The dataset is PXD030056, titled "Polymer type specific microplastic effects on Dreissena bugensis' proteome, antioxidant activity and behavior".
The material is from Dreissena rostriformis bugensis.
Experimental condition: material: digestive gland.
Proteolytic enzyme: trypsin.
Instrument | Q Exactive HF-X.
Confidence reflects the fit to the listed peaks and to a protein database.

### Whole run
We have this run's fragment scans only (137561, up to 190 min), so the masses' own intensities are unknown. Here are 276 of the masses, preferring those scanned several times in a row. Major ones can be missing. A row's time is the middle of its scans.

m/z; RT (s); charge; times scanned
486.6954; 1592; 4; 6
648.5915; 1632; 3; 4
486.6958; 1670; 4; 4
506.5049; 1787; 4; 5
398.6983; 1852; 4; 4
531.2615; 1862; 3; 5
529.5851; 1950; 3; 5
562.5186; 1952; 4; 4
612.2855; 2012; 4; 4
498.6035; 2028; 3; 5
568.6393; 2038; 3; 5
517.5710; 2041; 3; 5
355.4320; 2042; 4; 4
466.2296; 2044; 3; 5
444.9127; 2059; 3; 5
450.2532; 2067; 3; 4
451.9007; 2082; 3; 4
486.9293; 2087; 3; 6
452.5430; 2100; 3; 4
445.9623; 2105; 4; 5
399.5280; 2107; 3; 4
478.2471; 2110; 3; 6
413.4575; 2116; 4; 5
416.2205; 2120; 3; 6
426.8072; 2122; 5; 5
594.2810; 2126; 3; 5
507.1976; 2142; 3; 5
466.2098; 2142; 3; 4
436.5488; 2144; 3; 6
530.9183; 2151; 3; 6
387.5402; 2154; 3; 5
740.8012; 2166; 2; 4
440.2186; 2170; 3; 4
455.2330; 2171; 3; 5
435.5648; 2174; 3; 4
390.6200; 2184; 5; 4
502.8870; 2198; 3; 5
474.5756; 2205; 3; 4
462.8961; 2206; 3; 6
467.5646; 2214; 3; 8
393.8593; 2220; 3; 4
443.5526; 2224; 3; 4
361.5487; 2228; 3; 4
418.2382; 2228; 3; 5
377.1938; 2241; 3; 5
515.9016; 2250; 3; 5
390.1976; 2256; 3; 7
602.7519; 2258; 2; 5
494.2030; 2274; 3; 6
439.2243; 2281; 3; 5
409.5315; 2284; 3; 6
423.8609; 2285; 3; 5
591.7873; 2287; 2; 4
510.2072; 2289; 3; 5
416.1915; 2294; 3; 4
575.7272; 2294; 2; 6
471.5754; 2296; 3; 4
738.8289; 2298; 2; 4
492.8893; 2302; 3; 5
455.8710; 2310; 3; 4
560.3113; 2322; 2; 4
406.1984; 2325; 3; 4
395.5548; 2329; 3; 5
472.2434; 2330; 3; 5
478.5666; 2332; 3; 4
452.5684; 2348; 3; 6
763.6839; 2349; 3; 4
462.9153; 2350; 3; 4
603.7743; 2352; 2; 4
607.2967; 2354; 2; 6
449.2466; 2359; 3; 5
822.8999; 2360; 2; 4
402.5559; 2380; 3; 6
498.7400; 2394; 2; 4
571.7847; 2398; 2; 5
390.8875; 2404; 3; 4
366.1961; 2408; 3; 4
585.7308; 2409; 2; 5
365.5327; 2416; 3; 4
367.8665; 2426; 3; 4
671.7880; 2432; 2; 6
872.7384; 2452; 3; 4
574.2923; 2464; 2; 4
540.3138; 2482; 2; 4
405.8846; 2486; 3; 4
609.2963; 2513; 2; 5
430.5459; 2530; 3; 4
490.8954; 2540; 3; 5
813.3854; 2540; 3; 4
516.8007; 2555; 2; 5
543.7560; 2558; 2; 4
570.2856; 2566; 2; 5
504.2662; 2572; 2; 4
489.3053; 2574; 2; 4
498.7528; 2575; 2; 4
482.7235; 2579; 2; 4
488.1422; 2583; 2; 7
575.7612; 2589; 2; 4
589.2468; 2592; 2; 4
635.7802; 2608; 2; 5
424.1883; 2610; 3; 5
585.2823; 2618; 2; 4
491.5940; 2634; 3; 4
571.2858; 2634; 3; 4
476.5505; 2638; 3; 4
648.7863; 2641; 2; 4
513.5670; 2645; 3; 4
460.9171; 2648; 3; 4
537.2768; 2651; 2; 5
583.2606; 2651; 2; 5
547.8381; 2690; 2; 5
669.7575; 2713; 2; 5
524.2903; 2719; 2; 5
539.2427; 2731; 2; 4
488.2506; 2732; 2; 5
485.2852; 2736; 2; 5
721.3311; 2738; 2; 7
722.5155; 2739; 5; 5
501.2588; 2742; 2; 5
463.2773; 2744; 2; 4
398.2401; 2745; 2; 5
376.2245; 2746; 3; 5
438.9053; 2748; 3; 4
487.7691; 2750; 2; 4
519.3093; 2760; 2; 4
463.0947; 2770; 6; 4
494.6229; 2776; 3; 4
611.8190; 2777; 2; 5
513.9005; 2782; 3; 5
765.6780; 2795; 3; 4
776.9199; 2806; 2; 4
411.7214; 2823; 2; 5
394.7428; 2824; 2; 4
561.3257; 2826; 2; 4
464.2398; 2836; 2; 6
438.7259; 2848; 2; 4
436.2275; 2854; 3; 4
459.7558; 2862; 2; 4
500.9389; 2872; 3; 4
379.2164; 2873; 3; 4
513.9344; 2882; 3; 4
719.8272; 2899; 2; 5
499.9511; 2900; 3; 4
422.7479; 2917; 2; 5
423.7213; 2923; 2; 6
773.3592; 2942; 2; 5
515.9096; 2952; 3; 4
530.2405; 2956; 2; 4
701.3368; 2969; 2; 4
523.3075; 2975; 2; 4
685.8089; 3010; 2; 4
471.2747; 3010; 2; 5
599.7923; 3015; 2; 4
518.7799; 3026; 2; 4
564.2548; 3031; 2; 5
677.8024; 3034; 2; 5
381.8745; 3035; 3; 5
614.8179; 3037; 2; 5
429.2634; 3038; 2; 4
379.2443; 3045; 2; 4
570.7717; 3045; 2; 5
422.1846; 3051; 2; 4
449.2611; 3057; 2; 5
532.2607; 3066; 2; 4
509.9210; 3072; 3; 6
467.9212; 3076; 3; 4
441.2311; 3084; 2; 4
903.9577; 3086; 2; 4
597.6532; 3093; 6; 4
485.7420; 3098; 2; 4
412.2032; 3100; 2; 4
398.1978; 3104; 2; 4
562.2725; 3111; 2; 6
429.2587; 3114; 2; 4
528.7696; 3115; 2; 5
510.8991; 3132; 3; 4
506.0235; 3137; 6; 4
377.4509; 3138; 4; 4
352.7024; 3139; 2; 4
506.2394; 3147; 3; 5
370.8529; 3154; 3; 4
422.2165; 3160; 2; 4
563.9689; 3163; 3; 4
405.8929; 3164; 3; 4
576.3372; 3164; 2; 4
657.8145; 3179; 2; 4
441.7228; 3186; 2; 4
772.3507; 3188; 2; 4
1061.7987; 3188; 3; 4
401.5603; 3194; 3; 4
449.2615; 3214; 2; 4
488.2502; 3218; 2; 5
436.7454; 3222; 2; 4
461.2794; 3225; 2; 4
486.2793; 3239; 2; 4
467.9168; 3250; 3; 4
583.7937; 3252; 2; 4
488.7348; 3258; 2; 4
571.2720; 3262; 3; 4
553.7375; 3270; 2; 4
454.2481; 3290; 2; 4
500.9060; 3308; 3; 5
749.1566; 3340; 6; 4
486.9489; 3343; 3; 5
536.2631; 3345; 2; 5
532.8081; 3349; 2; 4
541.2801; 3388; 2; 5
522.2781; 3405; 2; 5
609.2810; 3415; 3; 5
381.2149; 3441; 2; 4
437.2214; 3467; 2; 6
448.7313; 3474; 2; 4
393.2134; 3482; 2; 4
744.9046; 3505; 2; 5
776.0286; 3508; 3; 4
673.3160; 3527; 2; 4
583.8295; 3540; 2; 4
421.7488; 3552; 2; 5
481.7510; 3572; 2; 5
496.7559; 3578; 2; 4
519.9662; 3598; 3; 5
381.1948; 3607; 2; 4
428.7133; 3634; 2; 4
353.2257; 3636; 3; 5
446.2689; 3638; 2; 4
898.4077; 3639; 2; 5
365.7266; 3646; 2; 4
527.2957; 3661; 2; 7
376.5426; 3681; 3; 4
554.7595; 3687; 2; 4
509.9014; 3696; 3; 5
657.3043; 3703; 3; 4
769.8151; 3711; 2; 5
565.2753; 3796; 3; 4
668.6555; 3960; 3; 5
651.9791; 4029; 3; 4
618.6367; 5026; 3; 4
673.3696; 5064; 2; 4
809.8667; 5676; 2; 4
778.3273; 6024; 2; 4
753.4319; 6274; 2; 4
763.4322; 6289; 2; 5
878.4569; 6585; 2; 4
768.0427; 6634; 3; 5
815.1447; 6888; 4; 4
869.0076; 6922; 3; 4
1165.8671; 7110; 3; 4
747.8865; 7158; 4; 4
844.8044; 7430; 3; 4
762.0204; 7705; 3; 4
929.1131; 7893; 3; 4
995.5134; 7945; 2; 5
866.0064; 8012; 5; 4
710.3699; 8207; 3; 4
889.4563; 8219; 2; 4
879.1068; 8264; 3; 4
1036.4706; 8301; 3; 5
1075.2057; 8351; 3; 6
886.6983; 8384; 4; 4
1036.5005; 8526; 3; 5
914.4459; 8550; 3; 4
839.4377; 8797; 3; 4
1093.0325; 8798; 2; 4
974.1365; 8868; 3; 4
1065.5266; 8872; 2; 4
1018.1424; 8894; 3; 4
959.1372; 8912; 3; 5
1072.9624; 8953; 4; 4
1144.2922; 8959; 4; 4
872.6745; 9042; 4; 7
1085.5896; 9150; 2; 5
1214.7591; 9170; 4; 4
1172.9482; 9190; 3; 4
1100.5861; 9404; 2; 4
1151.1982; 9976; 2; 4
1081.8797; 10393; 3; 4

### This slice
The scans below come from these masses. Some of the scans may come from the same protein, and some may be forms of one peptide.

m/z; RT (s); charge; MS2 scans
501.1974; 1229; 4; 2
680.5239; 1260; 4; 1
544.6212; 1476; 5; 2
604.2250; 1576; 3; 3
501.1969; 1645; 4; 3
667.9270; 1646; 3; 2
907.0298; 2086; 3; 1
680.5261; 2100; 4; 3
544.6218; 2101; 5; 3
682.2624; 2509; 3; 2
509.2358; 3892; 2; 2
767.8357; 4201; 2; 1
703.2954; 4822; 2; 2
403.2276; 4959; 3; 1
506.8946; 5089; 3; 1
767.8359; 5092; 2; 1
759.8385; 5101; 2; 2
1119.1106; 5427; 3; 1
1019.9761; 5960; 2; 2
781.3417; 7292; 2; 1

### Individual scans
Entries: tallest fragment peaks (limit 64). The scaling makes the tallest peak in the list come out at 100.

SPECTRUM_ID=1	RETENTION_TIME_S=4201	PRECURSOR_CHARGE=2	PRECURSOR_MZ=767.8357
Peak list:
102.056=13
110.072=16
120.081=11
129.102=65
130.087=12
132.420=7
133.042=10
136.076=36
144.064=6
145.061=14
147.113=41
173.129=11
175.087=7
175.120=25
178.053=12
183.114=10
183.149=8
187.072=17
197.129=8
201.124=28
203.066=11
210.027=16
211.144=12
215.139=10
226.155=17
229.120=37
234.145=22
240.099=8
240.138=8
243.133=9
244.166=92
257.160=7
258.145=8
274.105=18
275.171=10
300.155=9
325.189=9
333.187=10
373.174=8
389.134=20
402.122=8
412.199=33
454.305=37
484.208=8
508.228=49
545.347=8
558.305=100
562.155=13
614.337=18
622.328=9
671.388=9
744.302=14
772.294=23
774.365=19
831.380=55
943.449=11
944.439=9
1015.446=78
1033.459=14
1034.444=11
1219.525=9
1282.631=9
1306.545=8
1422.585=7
Best candidate: LDSGEW[+15.9949]GC[+57.0215]C[+57.0215]PLPK (probable)
Source protein: Granulins domain-containing protein (DPMN_059675, A0A9D4C4F7, Dreissena polymorpha)
Identified fragments:
147.11  y(1)
244.17  y(2)
454.31  y(4)
614.34  y(5)
774.37  y(6)
831.38  y(7)
1033.46  y(8)
1219.53  y(10)
1306.55  y(11)
229.12  b(2)
373.17  b(4)
129.10  y(1)-H2O
130.09  y(1)-NH3
226.16  y(2)-H2O
484.21  b(5)-H2O
201.12  a(2)
274.11  int. SGE
102.06  imm. E
133.04  imm. C(cam)

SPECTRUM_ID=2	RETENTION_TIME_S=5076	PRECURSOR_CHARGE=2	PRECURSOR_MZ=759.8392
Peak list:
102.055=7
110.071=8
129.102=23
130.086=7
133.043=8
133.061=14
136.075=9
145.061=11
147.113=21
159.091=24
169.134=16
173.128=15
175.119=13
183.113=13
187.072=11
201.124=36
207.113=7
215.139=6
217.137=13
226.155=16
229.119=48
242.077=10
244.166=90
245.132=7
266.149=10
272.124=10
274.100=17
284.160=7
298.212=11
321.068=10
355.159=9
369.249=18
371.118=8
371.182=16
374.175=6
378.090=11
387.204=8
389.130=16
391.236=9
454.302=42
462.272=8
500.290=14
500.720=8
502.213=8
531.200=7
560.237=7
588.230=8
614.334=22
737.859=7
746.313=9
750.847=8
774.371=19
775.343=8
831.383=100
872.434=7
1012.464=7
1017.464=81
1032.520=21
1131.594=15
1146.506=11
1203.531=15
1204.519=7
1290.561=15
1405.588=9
Against scan 1, this peptide measures about 15.99 Da lighter. The peaks in common include that scan's b(2), y(1), y(2), y(4), y(5), y(6) and y(7). Moved by the same mass: that scan's y(8) to 1017.46, y(10) to 1203.53, y(11) to 1290.56.
Best candidate: LDSGEWGC[+57.0215]C[+57.0215]PLPK (confident)
Source protein: Granulins domain-containing protein (DPMN_059675, A0A9D4C4F7, Dreissena polymorpha)
Identified fragments:
147.11  y(1)
244.17  y(2)
454.30  y(4)
614.33  y(5)
774.37  y(6)
831.38  y(7)
1017.46  y(8)
1146.51  y(9)
1203.53  y(10)
1290.56  y(11)
1405.59  y(12)
229.12  b(2)
502.21  b(5)
129.10  y(1)-H2O
130.09  y(1)-NH3
226.16  y(2)-H2O
500.72  y(8)-NH3²⁺
355.16  b(4)-H2O
201.12  a(2)
145.06  int. SG
187.07  int. GE
321.07  int. C[+57.0215]C[+57.0215]
378.09  int. GC[+57.0215]C[+57.0215]
389.13  int. DSGE
102.06  imm. E
133.04  imm. C(cam)
159.09  imm. W

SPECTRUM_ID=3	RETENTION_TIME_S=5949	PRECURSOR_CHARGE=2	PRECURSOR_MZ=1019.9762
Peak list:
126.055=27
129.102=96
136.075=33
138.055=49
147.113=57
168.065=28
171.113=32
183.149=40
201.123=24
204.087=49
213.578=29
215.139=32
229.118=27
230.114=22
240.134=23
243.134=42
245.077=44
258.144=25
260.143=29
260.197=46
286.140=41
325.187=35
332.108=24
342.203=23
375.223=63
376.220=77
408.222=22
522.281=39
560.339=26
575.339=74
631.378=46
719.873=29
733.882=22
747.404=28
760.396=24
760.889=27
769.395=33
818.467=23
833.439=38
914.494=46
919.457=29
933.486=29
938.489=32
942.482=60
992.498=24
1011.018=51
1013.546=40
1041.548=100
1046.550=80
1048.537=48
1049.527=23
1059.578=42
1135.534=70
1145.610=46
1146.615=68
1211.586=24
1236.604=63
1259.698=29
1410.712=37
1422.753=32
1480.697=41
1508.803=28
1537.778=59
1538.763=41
Best candidate: VADESGPFTSDDSGVTVDLK (confident)
Source protein: Uncharacterized protein (DPMN_012013, A0A9D4N1L6, Dreissena polymorpha)
Identified fragments:
147.11  y(1)
260.20  y(2)
375.22  y(3)
575.34  y(5)
818.47  y(8)
933.49  y(9)
1135.53  y(11)
1236.60  y(12)
171.11  b(2)
286.14  b(3)
129.10  y(1)-H2O
258.14  a(3)
332.11  int. DES

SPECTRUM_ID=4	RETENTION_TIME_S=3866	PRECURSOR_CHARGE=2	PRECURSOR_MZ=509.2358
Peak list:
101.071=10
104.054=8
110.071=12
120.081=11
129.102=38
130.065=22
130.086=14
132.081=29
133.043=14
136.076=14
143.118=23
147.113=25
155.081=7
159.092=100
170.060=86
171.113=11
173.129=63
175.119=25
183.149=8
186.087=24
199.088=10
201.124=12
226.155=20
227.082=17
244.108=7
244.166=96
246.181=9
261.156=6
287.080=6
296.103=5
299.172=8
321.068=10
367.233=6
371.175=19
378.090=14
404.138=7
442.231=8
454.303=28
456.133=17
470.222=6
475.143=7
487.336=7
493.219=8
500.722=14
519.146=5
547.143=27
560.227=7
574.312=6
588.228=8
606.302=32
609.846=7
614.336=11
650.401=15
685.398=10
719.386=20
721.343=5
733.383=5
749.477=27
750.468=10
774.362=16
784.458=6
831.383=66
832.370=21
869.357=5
Relative to scan 2, this peptide measures about 501.21 Da lighter. The peaks in common include scan 2's y(1), y(2), y(4), y(5), y(6) and y(7).
Best candidate: WGC[+57.0215]C[+57.0215]PLPK (confident)
Source protein: Granulins domain-containing protein (DPMN_059675, A0A9D4C4F7, Dreissena polymorpha)
Identified fragments:
147.11  y(1)
244.17  y(2)
454.30  y(4)
614.34  y(5)
774.36  y(6)
831.38  y(7)
244.11  b(2)
404.14  b(3)
129.10  y(1)-H2O
130.09  y(1)-NH3
226.16  y(2)-H2O
500.72  precursor-NH3²⁺
371.18  int. C[+57.0215]PL
378.09  int. GC[+57.0215]C[+57.0215]
475.14  int. GC[+57.0215]C[+57.0215]P
133.04  imm. C(cam)
159.09  imm. W

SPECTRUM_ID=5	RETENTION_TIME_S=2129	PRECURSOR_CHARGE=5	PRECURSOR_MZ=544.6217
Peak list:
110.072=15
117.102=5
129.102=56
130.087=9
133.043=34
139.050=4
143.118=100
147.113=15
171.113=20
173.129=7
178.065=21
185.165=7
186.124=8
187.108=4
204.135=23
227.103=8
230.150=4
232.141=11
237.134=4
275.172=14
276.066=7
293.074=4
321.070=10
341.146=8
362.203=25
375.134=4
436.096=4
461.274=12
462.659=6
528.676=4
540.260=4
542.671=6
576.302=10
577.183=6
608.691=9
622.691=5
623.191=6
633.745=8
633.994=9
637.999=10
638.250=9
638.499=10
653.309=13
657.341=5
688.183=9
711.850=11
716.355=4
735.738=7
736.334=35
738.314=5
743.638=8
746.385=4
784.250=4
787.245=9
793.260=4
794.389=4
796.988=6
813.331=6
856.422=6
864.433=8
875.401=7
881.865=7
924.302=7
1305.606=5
Best candidate: AVC[+57.0215]C[+57.0215]DDHVHC[+57.0215]C[+57.0215]PENTKC[+57.0215]DVSAGK (confident)
Source protein: Granulins domain-containing protein (DPMN_059675, A0A9D4C4F7, Dreissena polymorpha)
Identified fragments:
147.11  y(1)
204.14  y(2)
275.17  y(3)
362.20  y(4)
461.27  y(5)
576.30  y(6)
736.33  y(7)
864.43  y(8)
540.26  y(10)²⁺
1305.61  y(12)
653.31  y(12)²⁺
813.33  y(14)²⁺
881.87  y(15)²⁺
743.64  y(19)³⁺
796.99  y(20)³⁺
171.11  b(2)
129.10  y(1)-H2O
130.09  y(1)-NH3
186.12  y(2)-H2O
187.11  y(2)-NH3
143.12  a(2)
227.10  int. PE
230.15  int. TK
237.13  int. HV
276.07  int. C[+57.0215]D
293.07  int. C[+57.0215]C[+57.0215]-CO
321.07  int. C[+57.0215]C[+57.0215]
341.15  int. PEN
375.13  int. C[+57.0215]DV
436.10  int. C[+57.0215]C[+57.0215]D
110.07  imm. H
133.04  imm. C(cam)

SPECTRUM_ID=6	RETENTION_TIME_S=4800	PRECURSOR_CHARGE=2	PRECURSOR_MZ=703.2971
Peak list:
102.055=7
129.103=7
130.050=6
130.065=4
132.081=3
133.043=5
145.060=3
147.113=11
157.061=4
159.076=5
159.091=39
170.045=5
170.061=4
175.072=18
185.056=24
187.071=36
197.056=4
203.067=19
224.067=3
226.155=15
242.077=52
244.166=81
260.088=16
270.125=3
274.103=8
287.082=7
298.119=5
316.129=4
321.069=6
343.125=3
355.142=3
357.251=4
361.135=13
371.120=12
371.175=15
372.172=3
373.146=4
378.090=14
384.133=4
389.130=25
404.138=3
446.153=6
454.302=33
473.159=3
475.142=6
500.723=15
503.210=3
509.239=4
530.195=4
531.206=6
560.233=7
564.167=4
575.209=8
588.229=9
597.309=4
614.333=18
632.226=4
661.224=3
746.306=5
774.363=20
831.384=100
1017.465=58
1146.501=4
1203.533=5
Relative to scan 2, this peptide measures about 113.08 Da lighter. The peaks in common include that scan's y(2), y(4), y(5), y(6), y(7), y(8), y(9) and y(10). Moved by the same mass: that scan's b(5) to 389.13 (b(4) here).
Best candidate: DSGEWGC[+57.0215]C[+57.0215]PLPK (confident)
Source protein: Granulins domain-containing protein (DPMN_059675, A0A9D4C4F7, Dreissena polymorpha)
Identified fragments:
147.11  y(1)
244.17  y(2)
357.25  y(3)
454.30  y(4)
614.33  y(5)
774.36  y(6)
831.38  y(7)
1017.47  y(8)
509.24  y(8)²⁺
1146.50  y(9)
1203.53  y(10)
203.07  b(2)
260.09  b(3)
389.13  b(4)
575.21  b(5)
632.23  b(6)
129.10  y(1)-H2O
226.16  y(2)-H2O
597.31  y(5)-NH3
500.72  y(8)-NH3²⁺
185.06  b(2)-H2O
242.08  b(3)-H2O
371.12  b(4)-H2O
175.07  a(2)
361.14  a(4)
145.06  int. SG
159.08  int. GE-CO
187.07  int. GE
274.10  int. SGE
298.12  int. EW-H2O
316.13  int. EW
321.07  int. C[+57.0215]C[+57.0215]
371.18  int. C[+57.0215]PL
378.09  int. GC[+57.0215]C[+57.0215]
404.14  int. WGC[+57.0215]
475.14  int. GC[+57.0215]C[+57.0215]P
531.21  int. C[+57.0215]C[+57.0215]PL
564.17  int. WGC[+57.0215]C[+57.0215]
102.06  imm. E
133.04  imm. C(cam)
159.09  imm. W

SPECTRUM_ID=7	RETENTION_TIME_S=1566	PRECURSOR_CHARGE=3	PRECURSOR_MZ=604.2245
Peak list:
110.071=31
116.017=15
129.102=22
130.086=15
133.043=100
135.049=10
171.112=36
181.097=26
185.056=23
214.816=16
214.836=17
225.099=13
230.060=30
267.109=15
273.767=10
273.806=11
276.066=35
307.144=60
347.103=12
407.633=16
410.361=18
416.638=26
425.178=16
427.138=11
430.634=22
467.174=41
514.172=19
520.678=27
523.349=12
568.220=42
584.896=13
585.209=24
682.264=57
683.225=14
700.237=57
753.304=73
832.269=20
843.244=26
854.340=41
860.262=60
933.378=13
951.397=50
Best candidate: C[+57.0215]DASHEC[+57.0215]PTGNTC[+71.0371]C[+57.0215]K (likely)
Source protein: Granulins domain-containing protein (DPMN_059675, A0A9D4C4F7, Dreissena polymorpha), if the peptide is right
Identified fragments:
307.14  y(2)
753.30  y(6)
854.34  y(7)
951.40  y(8)
276.07  b(2)
347.10  b(3)
700.24  b(6)
860.26  b(7)
430.63  b(7)²⁺
129.10  y(1)-H2O
130.09  y(1)-NH3
933.38  y(8)-H2O
520.68  b(9)-H2O²⁺
133.04  a(1)
832.27  a(7)
225.10  int. SH
267.11  int. HE
425.18  int. ASHE
427.14  int. HEC[+57.0215]
514.17  int. SHEC[+57.0215]
110.07  imm. H

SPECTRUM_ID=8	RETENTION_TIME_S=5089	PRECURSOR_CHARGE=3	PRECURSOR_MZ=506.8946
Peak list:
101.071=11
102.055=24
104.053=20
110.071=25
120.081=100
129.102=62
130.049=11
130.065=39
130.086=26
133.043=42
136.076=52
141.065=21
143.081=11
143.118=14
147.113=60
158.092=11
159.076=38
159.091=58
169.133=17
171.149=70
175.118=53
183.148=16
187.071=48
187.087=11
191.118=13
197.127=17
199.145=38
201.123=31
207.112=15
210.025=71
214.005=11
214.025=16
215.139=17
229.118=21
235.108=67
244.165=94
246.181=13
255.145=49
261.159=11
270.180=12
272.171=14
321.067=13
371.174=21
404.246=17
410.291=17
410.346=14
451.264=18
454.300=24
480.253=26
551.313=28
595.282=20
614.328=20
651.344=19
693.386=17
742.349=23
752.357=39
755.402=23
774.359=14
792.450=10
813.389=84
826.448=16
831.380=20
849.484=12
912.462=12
Same neutral mass as scan 2, at another charge and at about the same time. Shared peaks include scan 2's b(2), y(1), y(2), y(4), y(5), y(6) and y(7).
Best candidate: LDSGEWGC[+57.0215]C[+57.0215]PLPK (confident)
Source protein: Granulins domain-containing protein (DPMN_059675, A0A9D4C4F7, Dreissena polymorpha)
Identified fragments:
147.11  y(1)
244.17  y(2)
454.30  y(4)
614.33  y(5)
774.36  y(6)
831.38  y(7)
229.12  b(2)
129.10  y(1)-H2O
130.09  y(1)-NH3
201.12  a(2)
102.06  imm. E
133.04  imm. C(cam)
159.09  imm. W

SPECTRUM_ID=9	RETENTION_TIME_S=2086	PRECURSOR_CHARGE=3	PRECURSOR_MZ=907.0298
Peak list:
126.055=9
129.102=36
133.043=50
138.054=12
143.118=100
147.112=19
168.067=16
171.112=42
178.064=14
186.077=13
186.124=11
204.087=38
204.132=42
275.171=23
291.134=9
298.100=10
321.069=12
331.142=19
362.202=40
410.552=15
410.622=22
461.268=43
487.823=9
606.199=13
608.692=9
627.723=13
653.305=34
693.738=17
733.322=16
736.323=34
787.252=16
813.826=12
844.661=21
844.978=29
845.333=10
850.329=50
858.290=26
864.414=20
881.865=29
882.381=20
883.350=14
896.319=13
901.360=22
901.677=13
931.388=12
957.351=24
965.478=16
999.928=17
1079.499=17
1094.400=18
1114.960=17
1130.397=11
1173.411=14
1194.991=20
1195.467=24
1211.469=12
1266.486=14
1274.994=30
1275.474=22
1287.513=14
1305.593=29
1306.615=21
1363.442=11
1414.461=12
The same neutral mass as scan 5, in a different charge state. Shared peaks include scan 5's y(3), y(4), y(5), y(7), y(8), y(12), y(12)²⁺ and y(15)²⁺.
Best candidate: AVC[+57.0215]C[+57.0215]DDHVHC[+57.0215]C[+57.0215]PENTKC[+57.0215]DVSAGK (confident)
Source protein: Granulins domain-containing protein (DPMN_059675, A0A9D4C4F7, Dreissena polymorpha)
Identified fragments:
147.11  y(1)
204.13  y(2)
275.17  y(3)
362.20  y(4)
461.27  y(5)
736.32  y(7)
864.41  y(8)
965.48  y(9)
1079.50  y(10)
1305.59  y(12)
653.31  y(12)²⁺
733.32  y(13)²⁺
881.87  y(15)²⁺
931.39  y(16)²⁺
999.93  y(17)²⁺
1114.96  y(19)²⁺
1194.99  y(20)²⁺
1274.99  y(21)²⁺
850.33  y(21)³⁺
883.35  y(22)³⁺
171.11  b(2)
331.14  b(3)
606.20  b(5)
858.29  b(7)
957.35  b(8)
1094.40  b(9)
627.72  b(10)²⁺
1414.46  b(11)
129.10  y(1)-H2O
186.12  y(2)-H2O
1266.49  y(21)-NH3²⁺
143.12  a(2)
901.36  precursor-NH3³⁺
321.07  int. C[+57.0215]C[+57.0215]
133.04  imm. C(cam)

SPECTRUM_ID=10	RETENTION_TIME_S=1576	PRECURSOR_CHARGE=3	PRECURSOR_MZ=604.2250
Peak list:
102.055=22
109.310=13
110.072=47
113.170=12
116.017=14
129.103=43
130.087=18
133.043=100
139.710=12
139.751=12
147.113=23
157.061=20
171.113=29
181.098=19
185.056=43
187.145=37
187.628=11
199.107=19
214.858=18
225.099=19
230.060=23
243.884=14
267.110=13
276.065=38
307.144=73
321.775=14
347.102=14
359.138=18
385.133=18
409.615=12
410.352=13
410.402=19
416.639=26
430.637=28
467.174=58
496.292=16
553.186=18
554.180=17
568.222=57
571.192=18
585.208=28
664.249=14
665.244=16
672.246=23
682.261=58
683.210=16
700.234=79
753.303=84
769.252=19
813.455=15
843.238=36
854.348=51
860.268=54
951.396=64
Best candidate: C[+57.0215]DASHEC[+57.0215]PTGNTC[+71.0371]C[+57.0215]K (likely)
Source protein: Granulins domain-containing protein (DPMN_059675, A0A9D4C4F7, Dreissena polymorpha), if the peptide is right
Identified fragments:
147.11  y(1)
307.14  y(2)
753.30  y(6)
854.35  y(7)
951.40  y(8)
276.07  b(2)
347.10  b(3)
571.19  b(5)
700.23  b(6)
860.27  b(7)
430.64  b(7)²⁺
129.10  y(1)-H2O
130.09  y(1)-NH3
553.19  b(5)-H2O
133.04  a(1)
672.25  a(6)
171.11  int. PT-CO
181.10  int. PT-H2O
199.11  int. PT
225.10  int. SH
267.11  int. HE
359.14  int. C[+57.0215]PT
102.06  imm. E
110.07  imm. H

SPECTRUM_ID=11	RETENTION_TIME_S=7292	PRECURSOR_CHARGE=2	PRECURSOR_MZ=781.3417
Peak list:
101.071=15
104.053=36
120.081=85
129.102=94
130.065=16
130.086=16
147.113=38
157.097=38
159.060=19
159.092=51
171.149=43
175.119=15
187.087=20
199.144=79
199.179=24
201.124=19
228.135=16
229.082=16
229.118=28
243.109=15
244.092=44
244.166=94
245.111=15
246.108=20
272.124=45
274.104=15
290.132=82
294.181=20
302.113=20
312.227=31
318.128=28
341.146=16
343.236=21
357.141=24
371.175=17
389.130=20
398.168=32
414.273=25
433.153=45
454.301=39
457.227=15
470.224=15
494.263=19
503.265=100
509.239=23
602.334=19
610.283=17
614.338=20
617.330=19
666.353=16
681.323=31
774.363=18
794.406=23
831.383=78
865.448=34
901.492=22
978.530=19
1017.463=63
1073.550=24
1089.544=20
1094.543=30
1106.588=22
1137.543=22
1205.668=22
Relative to scan 2, the neutral mass is about 43.00 Da heavier. Shared peaks include scan 2's y(1), y(2), y(4), y(5), y(6), y(7) and y(8). Moved by the same mass: scan 2's b(2) to 272.12.
Best candidate: [+43.0058]-LDSGEWGC[+57.0215]C[+57.0215]PLPK (probable)
Source protein: Granulins domain-containing protein (DPMN_059675, A0A9D4C4F7, Dreissena polymorpha)
Identified fragments:
147.11  y(1)
244.17  y(2)
454.30  y(4)
614.34  y(5)
774.36  y(6)
831.38  y(7)
1017.46  y(8)
509.24  y(8)²⁺
157.10  b(1)
272.12  b(2)
130.09  y(1)-NH3
341.15  b(3)-H2O
398.17  b(4)-H2O
129.10  a(1)
274.10  int. SGE
371.18  int. C[+57.0215]PL
389.13  int. DSGE
159.09  imm. W

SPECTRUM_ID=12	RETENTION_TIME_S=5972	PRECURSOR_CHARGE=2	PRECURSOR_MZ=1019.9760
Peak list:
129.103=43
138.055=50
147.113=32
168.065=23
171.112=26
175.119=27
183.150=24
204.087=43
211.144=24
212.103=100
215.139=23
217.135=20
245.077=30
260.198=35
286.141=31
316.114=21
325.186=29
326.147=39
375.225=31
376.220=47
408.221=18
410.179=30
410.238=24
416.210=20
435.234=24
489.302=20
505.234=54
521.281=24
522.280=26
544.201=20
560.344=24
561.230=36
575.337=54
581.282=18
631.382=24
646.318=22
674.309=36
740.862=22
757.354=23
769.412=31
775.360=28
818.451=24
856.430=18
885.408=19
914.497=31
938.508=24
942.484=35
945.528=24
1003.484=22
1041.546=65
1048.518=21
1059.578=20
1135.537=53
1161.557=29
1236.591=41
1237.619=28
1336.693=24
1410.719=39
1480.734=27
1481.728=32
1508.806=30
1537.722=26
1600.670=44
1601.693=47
Same precursor as scan 3 and at about the same time. Recurring here: that scan's b(3), y(1), y(2), y(3), y(5), y(8), y(11) and y(12).
Best candidate: VADESGPFTSDDSGVTVDLK (confident)
Source protein: Uncharacterized protein (DPMN_012013, A0A9D4N1L6, Dreissena polymorpha)
Identified fragments:
147.11  y(1)
260.20  y(2)
375.23  y(3)
575.34  y(5)
818.45  y(8)
1048.52  y(10)
1135.54  y(11)
1236.59  y(12)
1480.73  y(14)
740.86  y(14)²⁺
1537.72  y(15)
171.11  b(2)
286.14  b(3)
129.10  y(1)-H2O
316.11  int. ADE
1481.73  y(14) iso1

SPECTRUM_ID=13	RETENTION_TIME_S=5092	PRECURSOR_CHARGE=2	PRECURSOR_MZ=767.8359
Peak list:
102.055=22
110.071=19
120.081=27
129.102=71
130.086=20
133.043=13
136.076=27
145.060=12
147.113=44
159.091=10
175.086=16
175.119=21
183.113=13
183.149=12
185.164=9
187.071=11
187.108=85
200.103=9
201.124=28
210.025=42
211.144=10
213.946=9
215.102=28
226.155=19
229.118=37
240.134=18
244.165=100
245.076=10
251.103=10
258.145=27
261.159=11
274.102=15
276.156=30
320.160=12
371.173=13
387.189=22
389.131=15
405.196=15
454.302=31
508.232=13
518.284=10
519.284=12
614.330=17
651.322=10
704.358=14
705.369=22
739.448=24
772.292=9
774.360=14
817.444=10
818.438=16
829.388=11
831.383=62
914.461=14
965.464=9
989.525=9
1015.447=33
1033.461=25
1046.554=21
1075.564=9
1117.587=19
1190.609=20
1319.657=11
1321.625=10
Same precursor as scan 1, but 15 min later. The peaks in common include that scan's b(2), y(1), y(2), y(4), y(5), y(6), y(7) and y(8).
Best candidate: LDSGEW[+15.9949]GC[+57.0215]C[+57.0215]PLPK (probable)
Source protein: Granulins domain-containing protein (DPMN_059675, A0A9D4C4F7, Dreissena polymorpha)
Identified fragments:
147.11  y(1)
244.17  y(2)
454.30  y(4)
614.33  y(5)
774.36  y(6)
831.38  y(7)
1033.46  y(8)
229.12  b(2)
129.10  y(1)-H2O
130.09  y(1)-NH3
226.16  y(2)-H2O
201.12  a(2)
274.10  int. SGE
371.17  int. C[+57.0215]PL
389.13  int. DSGE
102.06  imm. E
133.04  imm. C(cam)
159.09  imm. W

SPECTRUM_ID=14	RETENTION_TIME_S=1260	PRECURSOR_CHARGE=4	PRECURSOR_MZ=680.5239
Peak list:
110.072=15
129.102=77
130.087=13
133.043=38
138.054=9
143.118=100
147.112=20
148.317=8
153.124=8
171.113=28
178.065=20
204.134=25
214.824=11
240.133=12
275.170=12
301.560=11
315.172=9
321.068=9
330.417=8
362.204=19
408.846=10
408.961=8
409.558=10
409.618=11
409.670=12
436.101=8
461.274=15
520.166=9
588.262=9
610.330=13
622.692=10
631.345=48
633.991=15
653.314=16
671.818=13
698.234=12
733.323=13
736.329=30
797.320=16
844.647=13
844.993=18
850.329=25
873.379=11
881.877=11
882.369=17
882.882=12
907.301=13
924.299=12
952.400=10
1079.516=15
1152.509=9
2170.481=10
Same neutral mass as scan 9, in a different charge state, but 14 min earlier. Recurring here: scan 9's y(4), y(5), y(7), y(10), y(12)²⁺, y(13)²⁺, y(15)²⁺ and y(21)³⁺.
Best candidate: AVC[+57.0215]C[+57.0215]DDHVHC[+57.0215]C[+57.0215]PENTKC[+57.0215]DVSAGK (confident)
Source protein: Granulins domain-containing protein (DPMN_059675, A0A9D4C4F7, Dreissena polymorpha)
Identified fragments:
147.11  y(1)
204.13  y(2)
275.17  y(3)
362.20  y(4)
461.27  y(5)
736.33  y(7)
1079.52  y(10)
653.31  y(12)²⁺
733.32  y(13)²⁺
881.88  y(15)²⁺
850.33  y(21)³⁺
171.11  b(2)
129.10  y(1)-H2O
130.09  y(1)-NH3
143.12  a(2)
110.07  imm. H
133.04  imm. C(cam)

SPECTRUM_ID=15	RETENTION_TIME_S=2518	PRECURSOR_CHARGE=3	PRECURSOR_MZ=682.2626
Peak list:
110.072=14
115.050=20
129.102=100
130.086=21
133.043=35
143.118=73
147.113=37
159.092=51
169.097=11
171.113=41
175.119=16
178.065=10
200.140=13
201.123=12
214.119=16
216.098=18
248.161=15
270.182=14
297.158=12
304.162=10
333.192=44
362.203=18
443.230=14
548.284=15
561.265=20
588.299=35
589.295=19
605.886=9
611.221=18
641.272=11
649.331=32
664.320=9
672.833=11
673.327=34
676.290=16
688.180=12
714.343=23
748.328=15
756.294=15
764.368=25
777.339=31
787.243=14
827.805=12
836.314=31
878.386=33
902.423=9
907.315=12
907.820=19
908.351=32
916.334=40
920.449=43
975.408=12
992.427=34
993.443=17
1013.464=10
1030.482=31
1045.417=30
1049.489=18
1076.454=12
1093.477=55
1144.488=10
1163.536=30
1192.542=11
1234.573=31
Best candidate: [+43.0058]-AVC[+57.0215]C[+57.0215]DDHVHC[+57.0215]C[+57.0215]PENTK (probable)
Source protein: Granulins domain-containing protein (DPMN_059675, A0A9D4C4F7, Dreissena polymorpha)
Identified fragments:
147.11  y(1)
248.16  y(2)
362.20  y(3)
588.30  y(5)
748.33  y(6)
908.35  y(7)
1045.42  y(8)
1144.49  y(9)
641.27  y(10)²⁺
756.29  y(12)²⁺
836.31  y(13)²⁺
916.33  y(14)²⁺
611.22  y(14)³⁺
115.05  b(1)
214.12  b(2)
129.10  y(1)-H2O
130.09  y(1)-NH3
827.81  y(13)-NH3²⁺
907.82  y(14)-NH3²⁺
110.07  imm. H
133.04  imm. C(cam)

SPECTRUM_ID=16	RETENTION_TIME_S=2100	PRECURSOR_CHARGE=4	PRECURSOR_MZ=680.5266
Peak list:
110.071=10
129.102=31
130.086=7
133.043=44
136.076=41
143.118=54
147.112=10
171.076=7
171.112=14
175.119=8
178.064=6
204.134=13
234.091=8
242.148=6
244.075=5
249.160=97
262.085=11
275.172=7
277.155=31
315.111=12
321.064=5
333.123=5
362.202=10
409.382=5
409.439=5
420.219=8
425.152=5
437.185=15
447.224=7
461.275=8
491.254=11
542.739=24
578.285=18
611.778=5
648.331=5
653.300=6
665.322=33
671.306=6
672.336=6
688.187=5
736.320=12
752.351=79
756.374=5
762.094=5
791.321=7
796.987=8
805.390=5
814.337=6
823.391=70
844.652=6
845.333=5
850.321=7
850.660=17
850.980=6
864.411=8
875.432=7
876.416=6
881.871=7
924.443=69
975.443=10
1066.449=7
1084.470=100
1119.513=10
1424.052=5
The same neutral mass as scan 5, at another charge and at about the same time. Recurring here: that scan's y(2), y(3), y(4), y(5), y(7), y(12)²⁺, y(15)²⁺ and y(20)³⁺.
Best candidate: AVC[+57.0215]C[+57.0215]DDHVHC[+57.0215]C[+57.0215]PENTKC[+57.0215]DVSAGK (confident)
Source protein: Granulins domain-containing protein (DPMN_059675, A0A9D4C4F7, Dreissena polymorpha)
Identified fragments:
147.11  y(1)
204.13  y(2)
275.17  y(3)
362.20  y(4)
461.28  y(5)
736.32  y(7)
864.41  y(8)
653.30  y(12)²⁺
881.87  y(15)²⁺
796.99  y(20)³⁺
850.32  y(21)³⁺
171.11  b(2)
129.10  y(1)-H2O
130.09  y(1)-NH3
143.12  a(2)
110.07  imm. H
133.04  imm. C(cam)
850.66  y(21)³⁺ iso1

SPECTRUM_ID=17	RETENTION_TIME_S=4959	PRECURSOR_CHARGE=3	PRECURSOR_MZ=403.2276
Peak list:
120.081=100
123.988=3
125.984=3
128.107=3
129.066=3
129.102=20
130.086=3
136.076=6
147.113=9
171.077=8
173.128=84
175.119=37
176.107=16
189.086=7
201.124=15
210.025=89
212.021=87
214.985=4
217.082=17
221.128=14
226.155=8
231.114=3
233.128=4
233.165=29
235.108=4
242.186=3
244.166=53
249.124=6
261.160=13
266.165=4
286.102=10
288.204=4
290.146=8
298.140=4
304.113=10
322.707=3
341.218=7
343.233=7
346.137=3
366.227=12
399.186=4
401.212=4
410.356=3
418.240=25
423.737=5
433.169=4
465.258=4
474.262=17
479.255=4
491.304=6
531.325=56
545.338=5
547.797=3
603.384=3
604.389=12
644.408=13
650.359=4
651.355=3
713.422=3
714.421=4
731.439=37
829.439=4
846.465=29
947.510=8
Best candidate: LFTSVEN[+0.9840]LRK (probable)
Source protein: Granulins domain-containing protein (DPMN_059675, A0A9D4C4F7, Dreissena polymorpha)
Identified fragments:
147.11  y(1)
531.33  y(4)
266.17  y(4)²⁺
846.47  y(7)
423.74  y(7)²⁺
947.51  y(8)
474.26  y(8)²⁺
547.80  y(9)²⁺
261.16  b(2)
129.10  y(1)-H2O
130.09  y(1)-NH3
829.44  y(7)-NH3
465.26  y(8)-H2O²⁺
233.17  a(2)
120.08  imm. F

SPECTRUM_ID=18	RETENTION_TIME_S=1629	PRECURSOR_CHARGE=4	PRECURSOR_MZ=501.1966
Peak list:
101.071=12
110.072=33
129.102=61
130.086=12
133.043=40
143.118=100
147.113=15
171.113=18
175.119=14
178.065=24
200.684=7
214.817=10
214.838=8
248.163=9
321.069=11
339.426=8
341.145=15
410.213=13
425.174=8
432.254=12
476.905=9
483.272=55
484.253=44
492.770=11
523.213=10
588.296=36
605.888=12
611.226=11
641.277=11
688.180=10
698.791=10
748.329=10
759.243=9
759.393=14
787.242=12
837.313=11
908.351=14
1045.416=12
Relative to scan 15, this peptide measures about 43.01 Da lighter. Shared peaks include scan 15's y(1), y(2), y(5), y(6), y(8), y(10)²⁺ and y(14)³⁺. Moved by the same mass: scan 15's b(2) to 171.11.
Best candidate: AVC[+57.0215]C[+57.0215]DDHVHC[+57.0215]C[+57.0215]PENTK (confident)
Source protein: Granulins domain-containing protein (DPMN_059675, A0A9D4C4F7, Dreissena polymorpha)
Identified fragments:
147.11  y(1)
248.16  y(2)
588.30  y(5)
748.33  y(6)
1045.42  y(8)
523.21  y(8)²⁺
641.28  y(10)²⁺
698.79  y(11)²⁺
611.23  y(14)³⁺
171.11  b(2)
129.10  y(1)-H2O
130.09  y(1)-NH3
143.12  a(2)
321.07  int. C[+57.0215]C[+57.0215]
341.15  int. PEN
110.07  imm. H
133.04  imm. C(cam)

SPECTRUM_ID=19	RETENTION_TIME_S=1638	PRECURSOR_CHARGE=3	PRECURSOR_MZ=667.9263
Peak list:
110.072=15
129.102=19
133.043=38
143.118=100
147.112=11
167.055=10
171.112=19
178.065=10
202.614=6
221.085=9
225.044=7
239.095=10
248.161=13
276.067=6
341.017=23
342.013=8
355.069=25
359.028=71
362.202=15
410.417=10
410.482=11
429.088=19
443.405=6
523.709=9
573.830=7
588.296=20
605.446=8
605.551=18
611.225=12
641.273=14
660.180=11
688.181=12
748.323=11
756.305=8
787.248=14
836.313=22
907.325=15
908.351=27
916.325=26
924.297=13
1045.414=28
The same neutral mass as scan 18, at another charge and at about the same time. The peaks in common include scan 18's b(2), y(1), y(2), y(5), y(6), y(8), y(10)²⁺ and y(14)³⁺.
Best candidate: AVC[+57.0215]C[+57.0215]DDHVHC[+57.0215]C[+57.0215]PENTK (confident)
Source protein: Granulins domain-containing protein (DPMN_059675, A0A9D4C4F7, Dreissena polymorpha)
Identified fragments:
147.11  y(1)
248.16  y(2)
362.20  y(3)
588.30  y(5)
748.32  y(6)
908.35  y(7)
1045.41  y(8)
641.27  y(10)²⁺
756.31  y(12)²⁺
836.31  y(13)²⁺
916.33  y(14)²⁺
611.23  y(14)³⁺
171.11  b(2)
129.10  y(1)-H2O
907.33  y(14)-H2O²⁺
143.12  a(2)
110.07  imm. H
133.04  imm. C(cam)

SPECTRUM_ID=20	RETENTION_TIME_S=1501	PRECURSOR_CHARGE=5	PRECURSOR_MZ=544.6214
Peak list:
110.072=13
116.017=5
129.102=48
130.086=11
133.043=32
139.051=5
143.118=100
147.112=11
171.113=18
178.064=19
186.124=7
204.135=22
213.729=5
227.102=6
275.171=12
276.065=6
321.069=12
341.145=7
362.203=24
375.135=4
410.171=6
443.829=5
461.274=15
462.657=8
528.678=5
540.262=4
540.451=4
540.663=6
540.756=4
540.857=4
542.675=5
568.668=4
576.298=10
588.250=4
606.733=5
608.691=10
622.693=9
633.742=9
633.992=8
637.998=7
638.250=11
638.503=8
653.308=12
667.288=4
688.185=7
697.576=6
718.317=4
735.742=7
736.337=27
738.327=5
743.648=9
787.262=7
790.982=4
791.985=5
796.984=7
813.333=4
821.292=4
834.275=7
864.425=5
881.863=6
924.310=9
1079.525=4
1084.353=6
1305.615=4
The same precursor as scan 5, but 10 min earlier. Shared peaks include scan 5's y(8), y(10)²⁺, y(12), y(12)²⁺, y(14)²⁺, y(15)²⁺, y(19)³⁺ and y(20)³⁺.
Best candidate: AVC[+57.0215]C[+57.0215]DDHVHC[+57.0215]C[+57.0215]PENTKC[+57.0215]DVSAGK (confident)
Source protein: Granulins domain-containing protein (DPMN_059675, A0A9D4C4F7, Dreissena polymorpha)
Identified fragments:
147.11  y(1)
204.14  y(2)
275.17  y(3)
362.20  y(4)
461.27  y(5)
576.30  y(6)
736.34  y(7)
864.43  y(8)
1079.53  y(10)
540.26  y(10)²⁺
1305.62  y(12)
653.31  y(12)²⁺
813.33  y(14)²⁺
881.86  y(15)²⁺
588.25  y(15)³⁺
743.65  y(19)³⁺
796.98  y(20)³⁺
171.11  b(2)
129.10  y(1)-H2O
130.09  y(1)-NH3
186.12  y(2)-H2O
718.32  y(7)-H2O
143.12  a(2)
227.10  int. PE
276.07  int. C[+57.0215]D
321.07  int. C[+57.0215]C[+57.0215]
341.15  int. PEN
375.14  int. C[+57.0215]DV
110.07  imm. H
133.04  imm. C(cam)

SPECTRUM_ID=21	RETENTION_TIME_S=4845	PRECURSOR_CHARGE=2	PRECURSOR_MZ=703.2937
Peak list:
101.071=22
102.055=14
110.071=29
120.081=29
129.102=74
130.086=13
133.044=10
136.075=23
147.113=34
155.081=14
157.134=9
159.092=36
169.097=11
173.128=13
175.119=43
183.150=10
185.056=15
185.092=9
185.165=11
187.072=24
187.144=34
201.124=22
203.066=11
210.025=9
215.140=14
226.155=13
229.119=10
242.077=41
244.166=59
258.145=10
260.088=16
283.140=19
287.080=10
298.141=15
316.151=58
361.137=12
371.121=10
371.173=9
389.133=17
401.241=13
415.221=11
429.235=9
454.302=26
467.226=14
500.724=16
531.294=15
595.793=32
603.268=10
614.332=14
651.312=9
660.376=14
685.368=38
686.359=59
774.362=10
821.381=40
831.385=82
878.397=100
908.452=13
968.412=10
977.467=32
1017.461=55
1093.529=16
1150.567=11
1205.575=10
Same precursor as scan 6. Shared peaks include scan 6's b(4), y(1), y(2), y(4), y(5), y(6), y(7) and y(8).
Best candidate: DSGEWGC[+57.0215]C[+57.0215]PLPK (confident)
Source protein: Granulins domain-containing protein (DPMN_059675, A0A9D4C4F7, Dreissena polymorpha)
Identified fragments:
147.11  y(1)
244.17  y(2)
454.30  y(4)
614.33  y(5)
774.36  y(6)
831.39  y(7)
1017.46  y(8)
203.07  b(2)
260.09  b(3)
389.13  b(4)
129.10  y(1)-H2O
130.09  y(1)-NH3
226.16  y(2)-H2O
500.72  y(8)-NH3²⁺
185.06  b(2)-H2O
242.08  b(3)-H2O
371.12  b(4)-H2O
361.14  a(4)
371.17  int. C[+57.0215]PL
102.06  imm. E
133.04  imm. C(cam)
159.09  imm. W

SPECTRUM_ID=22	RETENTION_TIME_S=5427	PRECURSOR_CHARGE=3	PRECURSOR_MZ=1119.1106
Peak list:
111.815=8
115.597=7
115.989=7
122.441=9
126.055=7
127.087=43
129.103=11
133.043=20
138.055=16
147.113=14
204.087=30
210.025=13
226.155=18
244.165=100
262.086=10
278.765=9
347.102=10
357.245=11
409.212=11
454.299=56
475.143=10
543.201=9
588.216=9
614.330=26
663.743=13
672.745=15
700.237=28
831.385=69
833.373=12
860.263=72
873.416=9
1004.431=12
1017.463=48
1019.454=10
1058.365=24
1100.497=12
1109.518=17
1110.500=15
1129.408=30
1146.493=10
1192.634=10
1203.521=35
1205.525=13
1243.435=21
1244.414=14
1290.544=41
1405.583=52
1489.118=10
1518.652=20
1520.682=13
Best candidate: C[+57.0215]DESHEC[+57.0215]PTGNTC[+57.0215]C[+57.0215]KLDSGEWGC[+57.0215]C[+57.0215]PLPK isolated at M+1 (probable)
Source protein: Granulins domain-containing protein (DPMN_059675, A0A9D4C4F7, Dreissena polymorpha)
Identified fragments:
147.11  y(1)
244.17  y(2)
357.25  y(3)
454.30  y(4)
614.33  y(5)
831.39  y(7)
1017.46  y(8)
1146.49  y(9)
1203.52  y(10)
1290.54  y(11)
1405.58  y(12)
1518.65  y(13)
129.10  y(1)-H2O
226.16  y(2)-H2O
133.04  a(1)
262.09  int. TC[+57.0215]
475.14  int. GC[+57.0215]C[+57.0215]P

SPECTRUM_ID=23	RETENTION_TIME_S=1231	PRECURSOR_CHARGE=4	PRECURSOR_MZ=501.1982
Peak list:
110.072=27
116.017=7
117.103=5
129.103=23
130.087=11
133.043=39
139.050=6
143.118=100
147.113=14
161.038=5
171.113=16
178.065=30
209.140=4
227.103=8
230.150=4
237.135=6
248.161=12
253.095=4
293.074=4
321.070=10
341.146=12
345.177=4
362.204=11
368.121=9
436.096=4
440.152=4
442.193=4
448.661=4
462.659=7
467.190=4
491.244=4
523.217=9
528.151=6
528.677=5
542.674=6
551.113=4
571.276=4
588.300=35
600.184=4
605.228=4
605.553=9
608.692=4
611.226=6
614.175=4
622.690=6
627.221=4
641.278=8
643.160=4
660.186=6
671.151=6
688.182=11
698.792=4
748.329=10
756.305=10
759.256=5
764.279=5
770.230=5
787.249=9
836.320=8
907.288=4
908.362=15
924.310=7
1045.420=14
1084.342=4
The same precursor as scan 18, but 7 min earlier. Recurring here: scan 18's y(2), y(5), y(6), y(8), y(8)²⁺, y(10)²⁺, y(11)²⁺ and y(14)³⁺.
Best candidate: AVC[+57.0215]C[+57.0215]DDHVHC[+57.0215]C[+57.0215]PENTK (confident)
Source protein: Granulins domain-containing protein (DPMN_059675, A0A9D4C4F7, Dreissena polymorpha)
Identified fragments:
147.11  y(1)
248.16  y(2)
362.20  y(3)
491.24  y(4)
588.30  y(5)
748.33  y(6)
908.36  y(7)
1045.42  y(8)
523.22  y(8)²⁺
641.28  y(10)²⁺
698.79  y(11)²⁺
756.31  y(12)²⁺
836.32  y(13)²⁺
611.23  y(14)³⁺
171.11  b(2)
129.10  y(1)-H2O
130.09  y(1)-NH3
230.15  y(2)-H2O
345.18  y(3)-NH3
571.28  y(5)-NH3
143.12  a(2)
209.14  int. HV-CO
227.10  int. PE
237.14  int. HV
253.10  int. DH
293.07  int. C[+57.0215]C[+57.0215]-CO
321.07  int. C[+57.0215]C[+57.0215]
341.15  int. PEN
368.12  int. DDH
436.10  int. C[+57.0215]C[+57.0215]D
442.19  int. PENT
467.19  int. DDHV
528.15  int. C[+57.0215]DDH
110.07  imm. H
133.04  imm. C(cam)

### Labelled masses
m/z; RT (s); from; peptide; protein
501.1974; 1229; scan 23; AVC[+57.0215]C[+57.0215]DDHVHC[+57.0215]C[+57.0215]PENTK; Granulins domain-containing protein (A0A9D4C4F7)
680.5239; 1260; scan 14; AVC[+57.0215]C[+57.0215]DDHVHC[+57.0215]C[+57.0215]PENTKC[+57.0215]DVSAGK; Granulins domain-containing protein (A0A9D4C4F7)
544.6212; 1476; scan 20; AVC[+57.0215]C[+57.0215]DDHVHC[+57.0215]C[+57.0215]PENTKC[+57.0215]DVSAGK; Granulins domain-containing protein (A0A9D4C4F7)
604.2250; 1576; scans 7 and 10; C[+57.0215]DASHEC[+57.0215]PTGNTC[+71.0371]C[+57.0215]K (uncertain); Granulins domain-containing protein (A0A9D4C4F7), if the peptide is right
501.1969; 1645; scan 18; AVC[+57.0215]C[+57.0215]DDHVHC[+57.0215]C[+57.0215]PENTK; Granulins domain-containing protein (A0A9D4C4F7)
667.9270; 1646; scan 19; AVC[+57.0215]C[+57.0215]DDHVHC[+57.0215]C[+57.0215]PENTK; Granulins domain-containing protein (A0A9D4C4F7)
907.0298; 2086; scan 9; AVC[+57.0215]C[+57.0215]DDHVHC[+57.0215]C[+57.0215]PENTKC[+57.0215]DVSAGK; Granulins domain-containing protein (A0A9D4C4F7)
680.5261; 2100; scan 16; AVC[+57.0215]C[+57.0215]DDHVHC[+57.0215]C[+57.0215]PENTKC[+57.0215]DVSAGK; Granulins domain-containing protein (A0A9D4C4F7)
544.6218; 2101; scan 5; AVC[+57.0215]C[+57.0215]DDHVHC[+57.0215]C[+57.0215]PENTKC[+57.0215]DVSAGK; Granulins domain-containing protein (A0A9D4C4F7)
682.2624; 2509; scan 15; [+43.0058]-AVC[+57.0215]C[+57.0215]DDHVHC[+57.0215]C[+57.0215]PENTK; Granulins domain-containing protein (A0A9D4C4F7)
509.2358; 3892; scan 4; WGC[+57.0215]C[+57.0215]PLPK; Granulins domain-containing protein (A0A9D4C4F7)
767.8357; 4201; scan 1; LDSGEW[+15.9949]GC[+57.0215]C[+57.0215]PLPK; Granulins domain-containing protein (A0A9D4C4F7)
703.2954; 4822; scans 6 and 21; DSGEWGC[+57.0215]C[+57.0215]PLPK; Granulins domain-containing protein (A0A9D4C4F7)
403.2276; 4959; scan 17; LFTSVEN[+0.9840]LRK; Granulins domain-containing protein (A0A9D4C4F7)
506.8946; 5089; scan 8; LDSGEWGC[+57.0215]C[+57.0215]PLPK; Granulins domain-containing protein (A0A9D4C4F7)
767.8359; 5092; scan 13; LDSGEW[+15.9949]GC[+57.0215]C[+57.0215]PLPK; Granulins domain-containing protein (A0A9D4C4F7)
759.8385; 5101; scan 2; LDSGEWGC[+57.0215]C[+57.0215]PLPK; Granulins domain-containing protein (A0A9D4C4F7)
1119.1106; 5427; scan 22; C[+57.0215]DESHEC[+57.0215]PTGNTC[+57.0215]C[+57.0215]KLDSGEWGC[+57.0215]C[+57.0215]PLPK isolated at M+1; Granulins domain-containing protein (A0A9D4C4F7)
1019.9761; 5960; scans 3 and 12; VADESGPFTSDDSGVTVDLK; Uncharacterized protein (A0A9D4N1L6)
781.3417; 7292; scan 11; [+43.0058]-LDSGEWGC[+57.0215]C[+57.0215]PLPK; Granulins domain-containing protein (A0A9D4C4F7)

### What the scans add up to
- Scans 1, 2, 4, 5, 6, 8, 9, 11, 13, 14, 15, 16, 17, 18, 19, 20, 21, 22 and 23: 7 peptides of Granulins domain-containing protein (DPMN_059675, A0A9D4C4F7, Dreissena polymorpha). These scans cover residues 50-59 and 149-199 of its 2107 residues. Scans 7 and 10 may belong here too.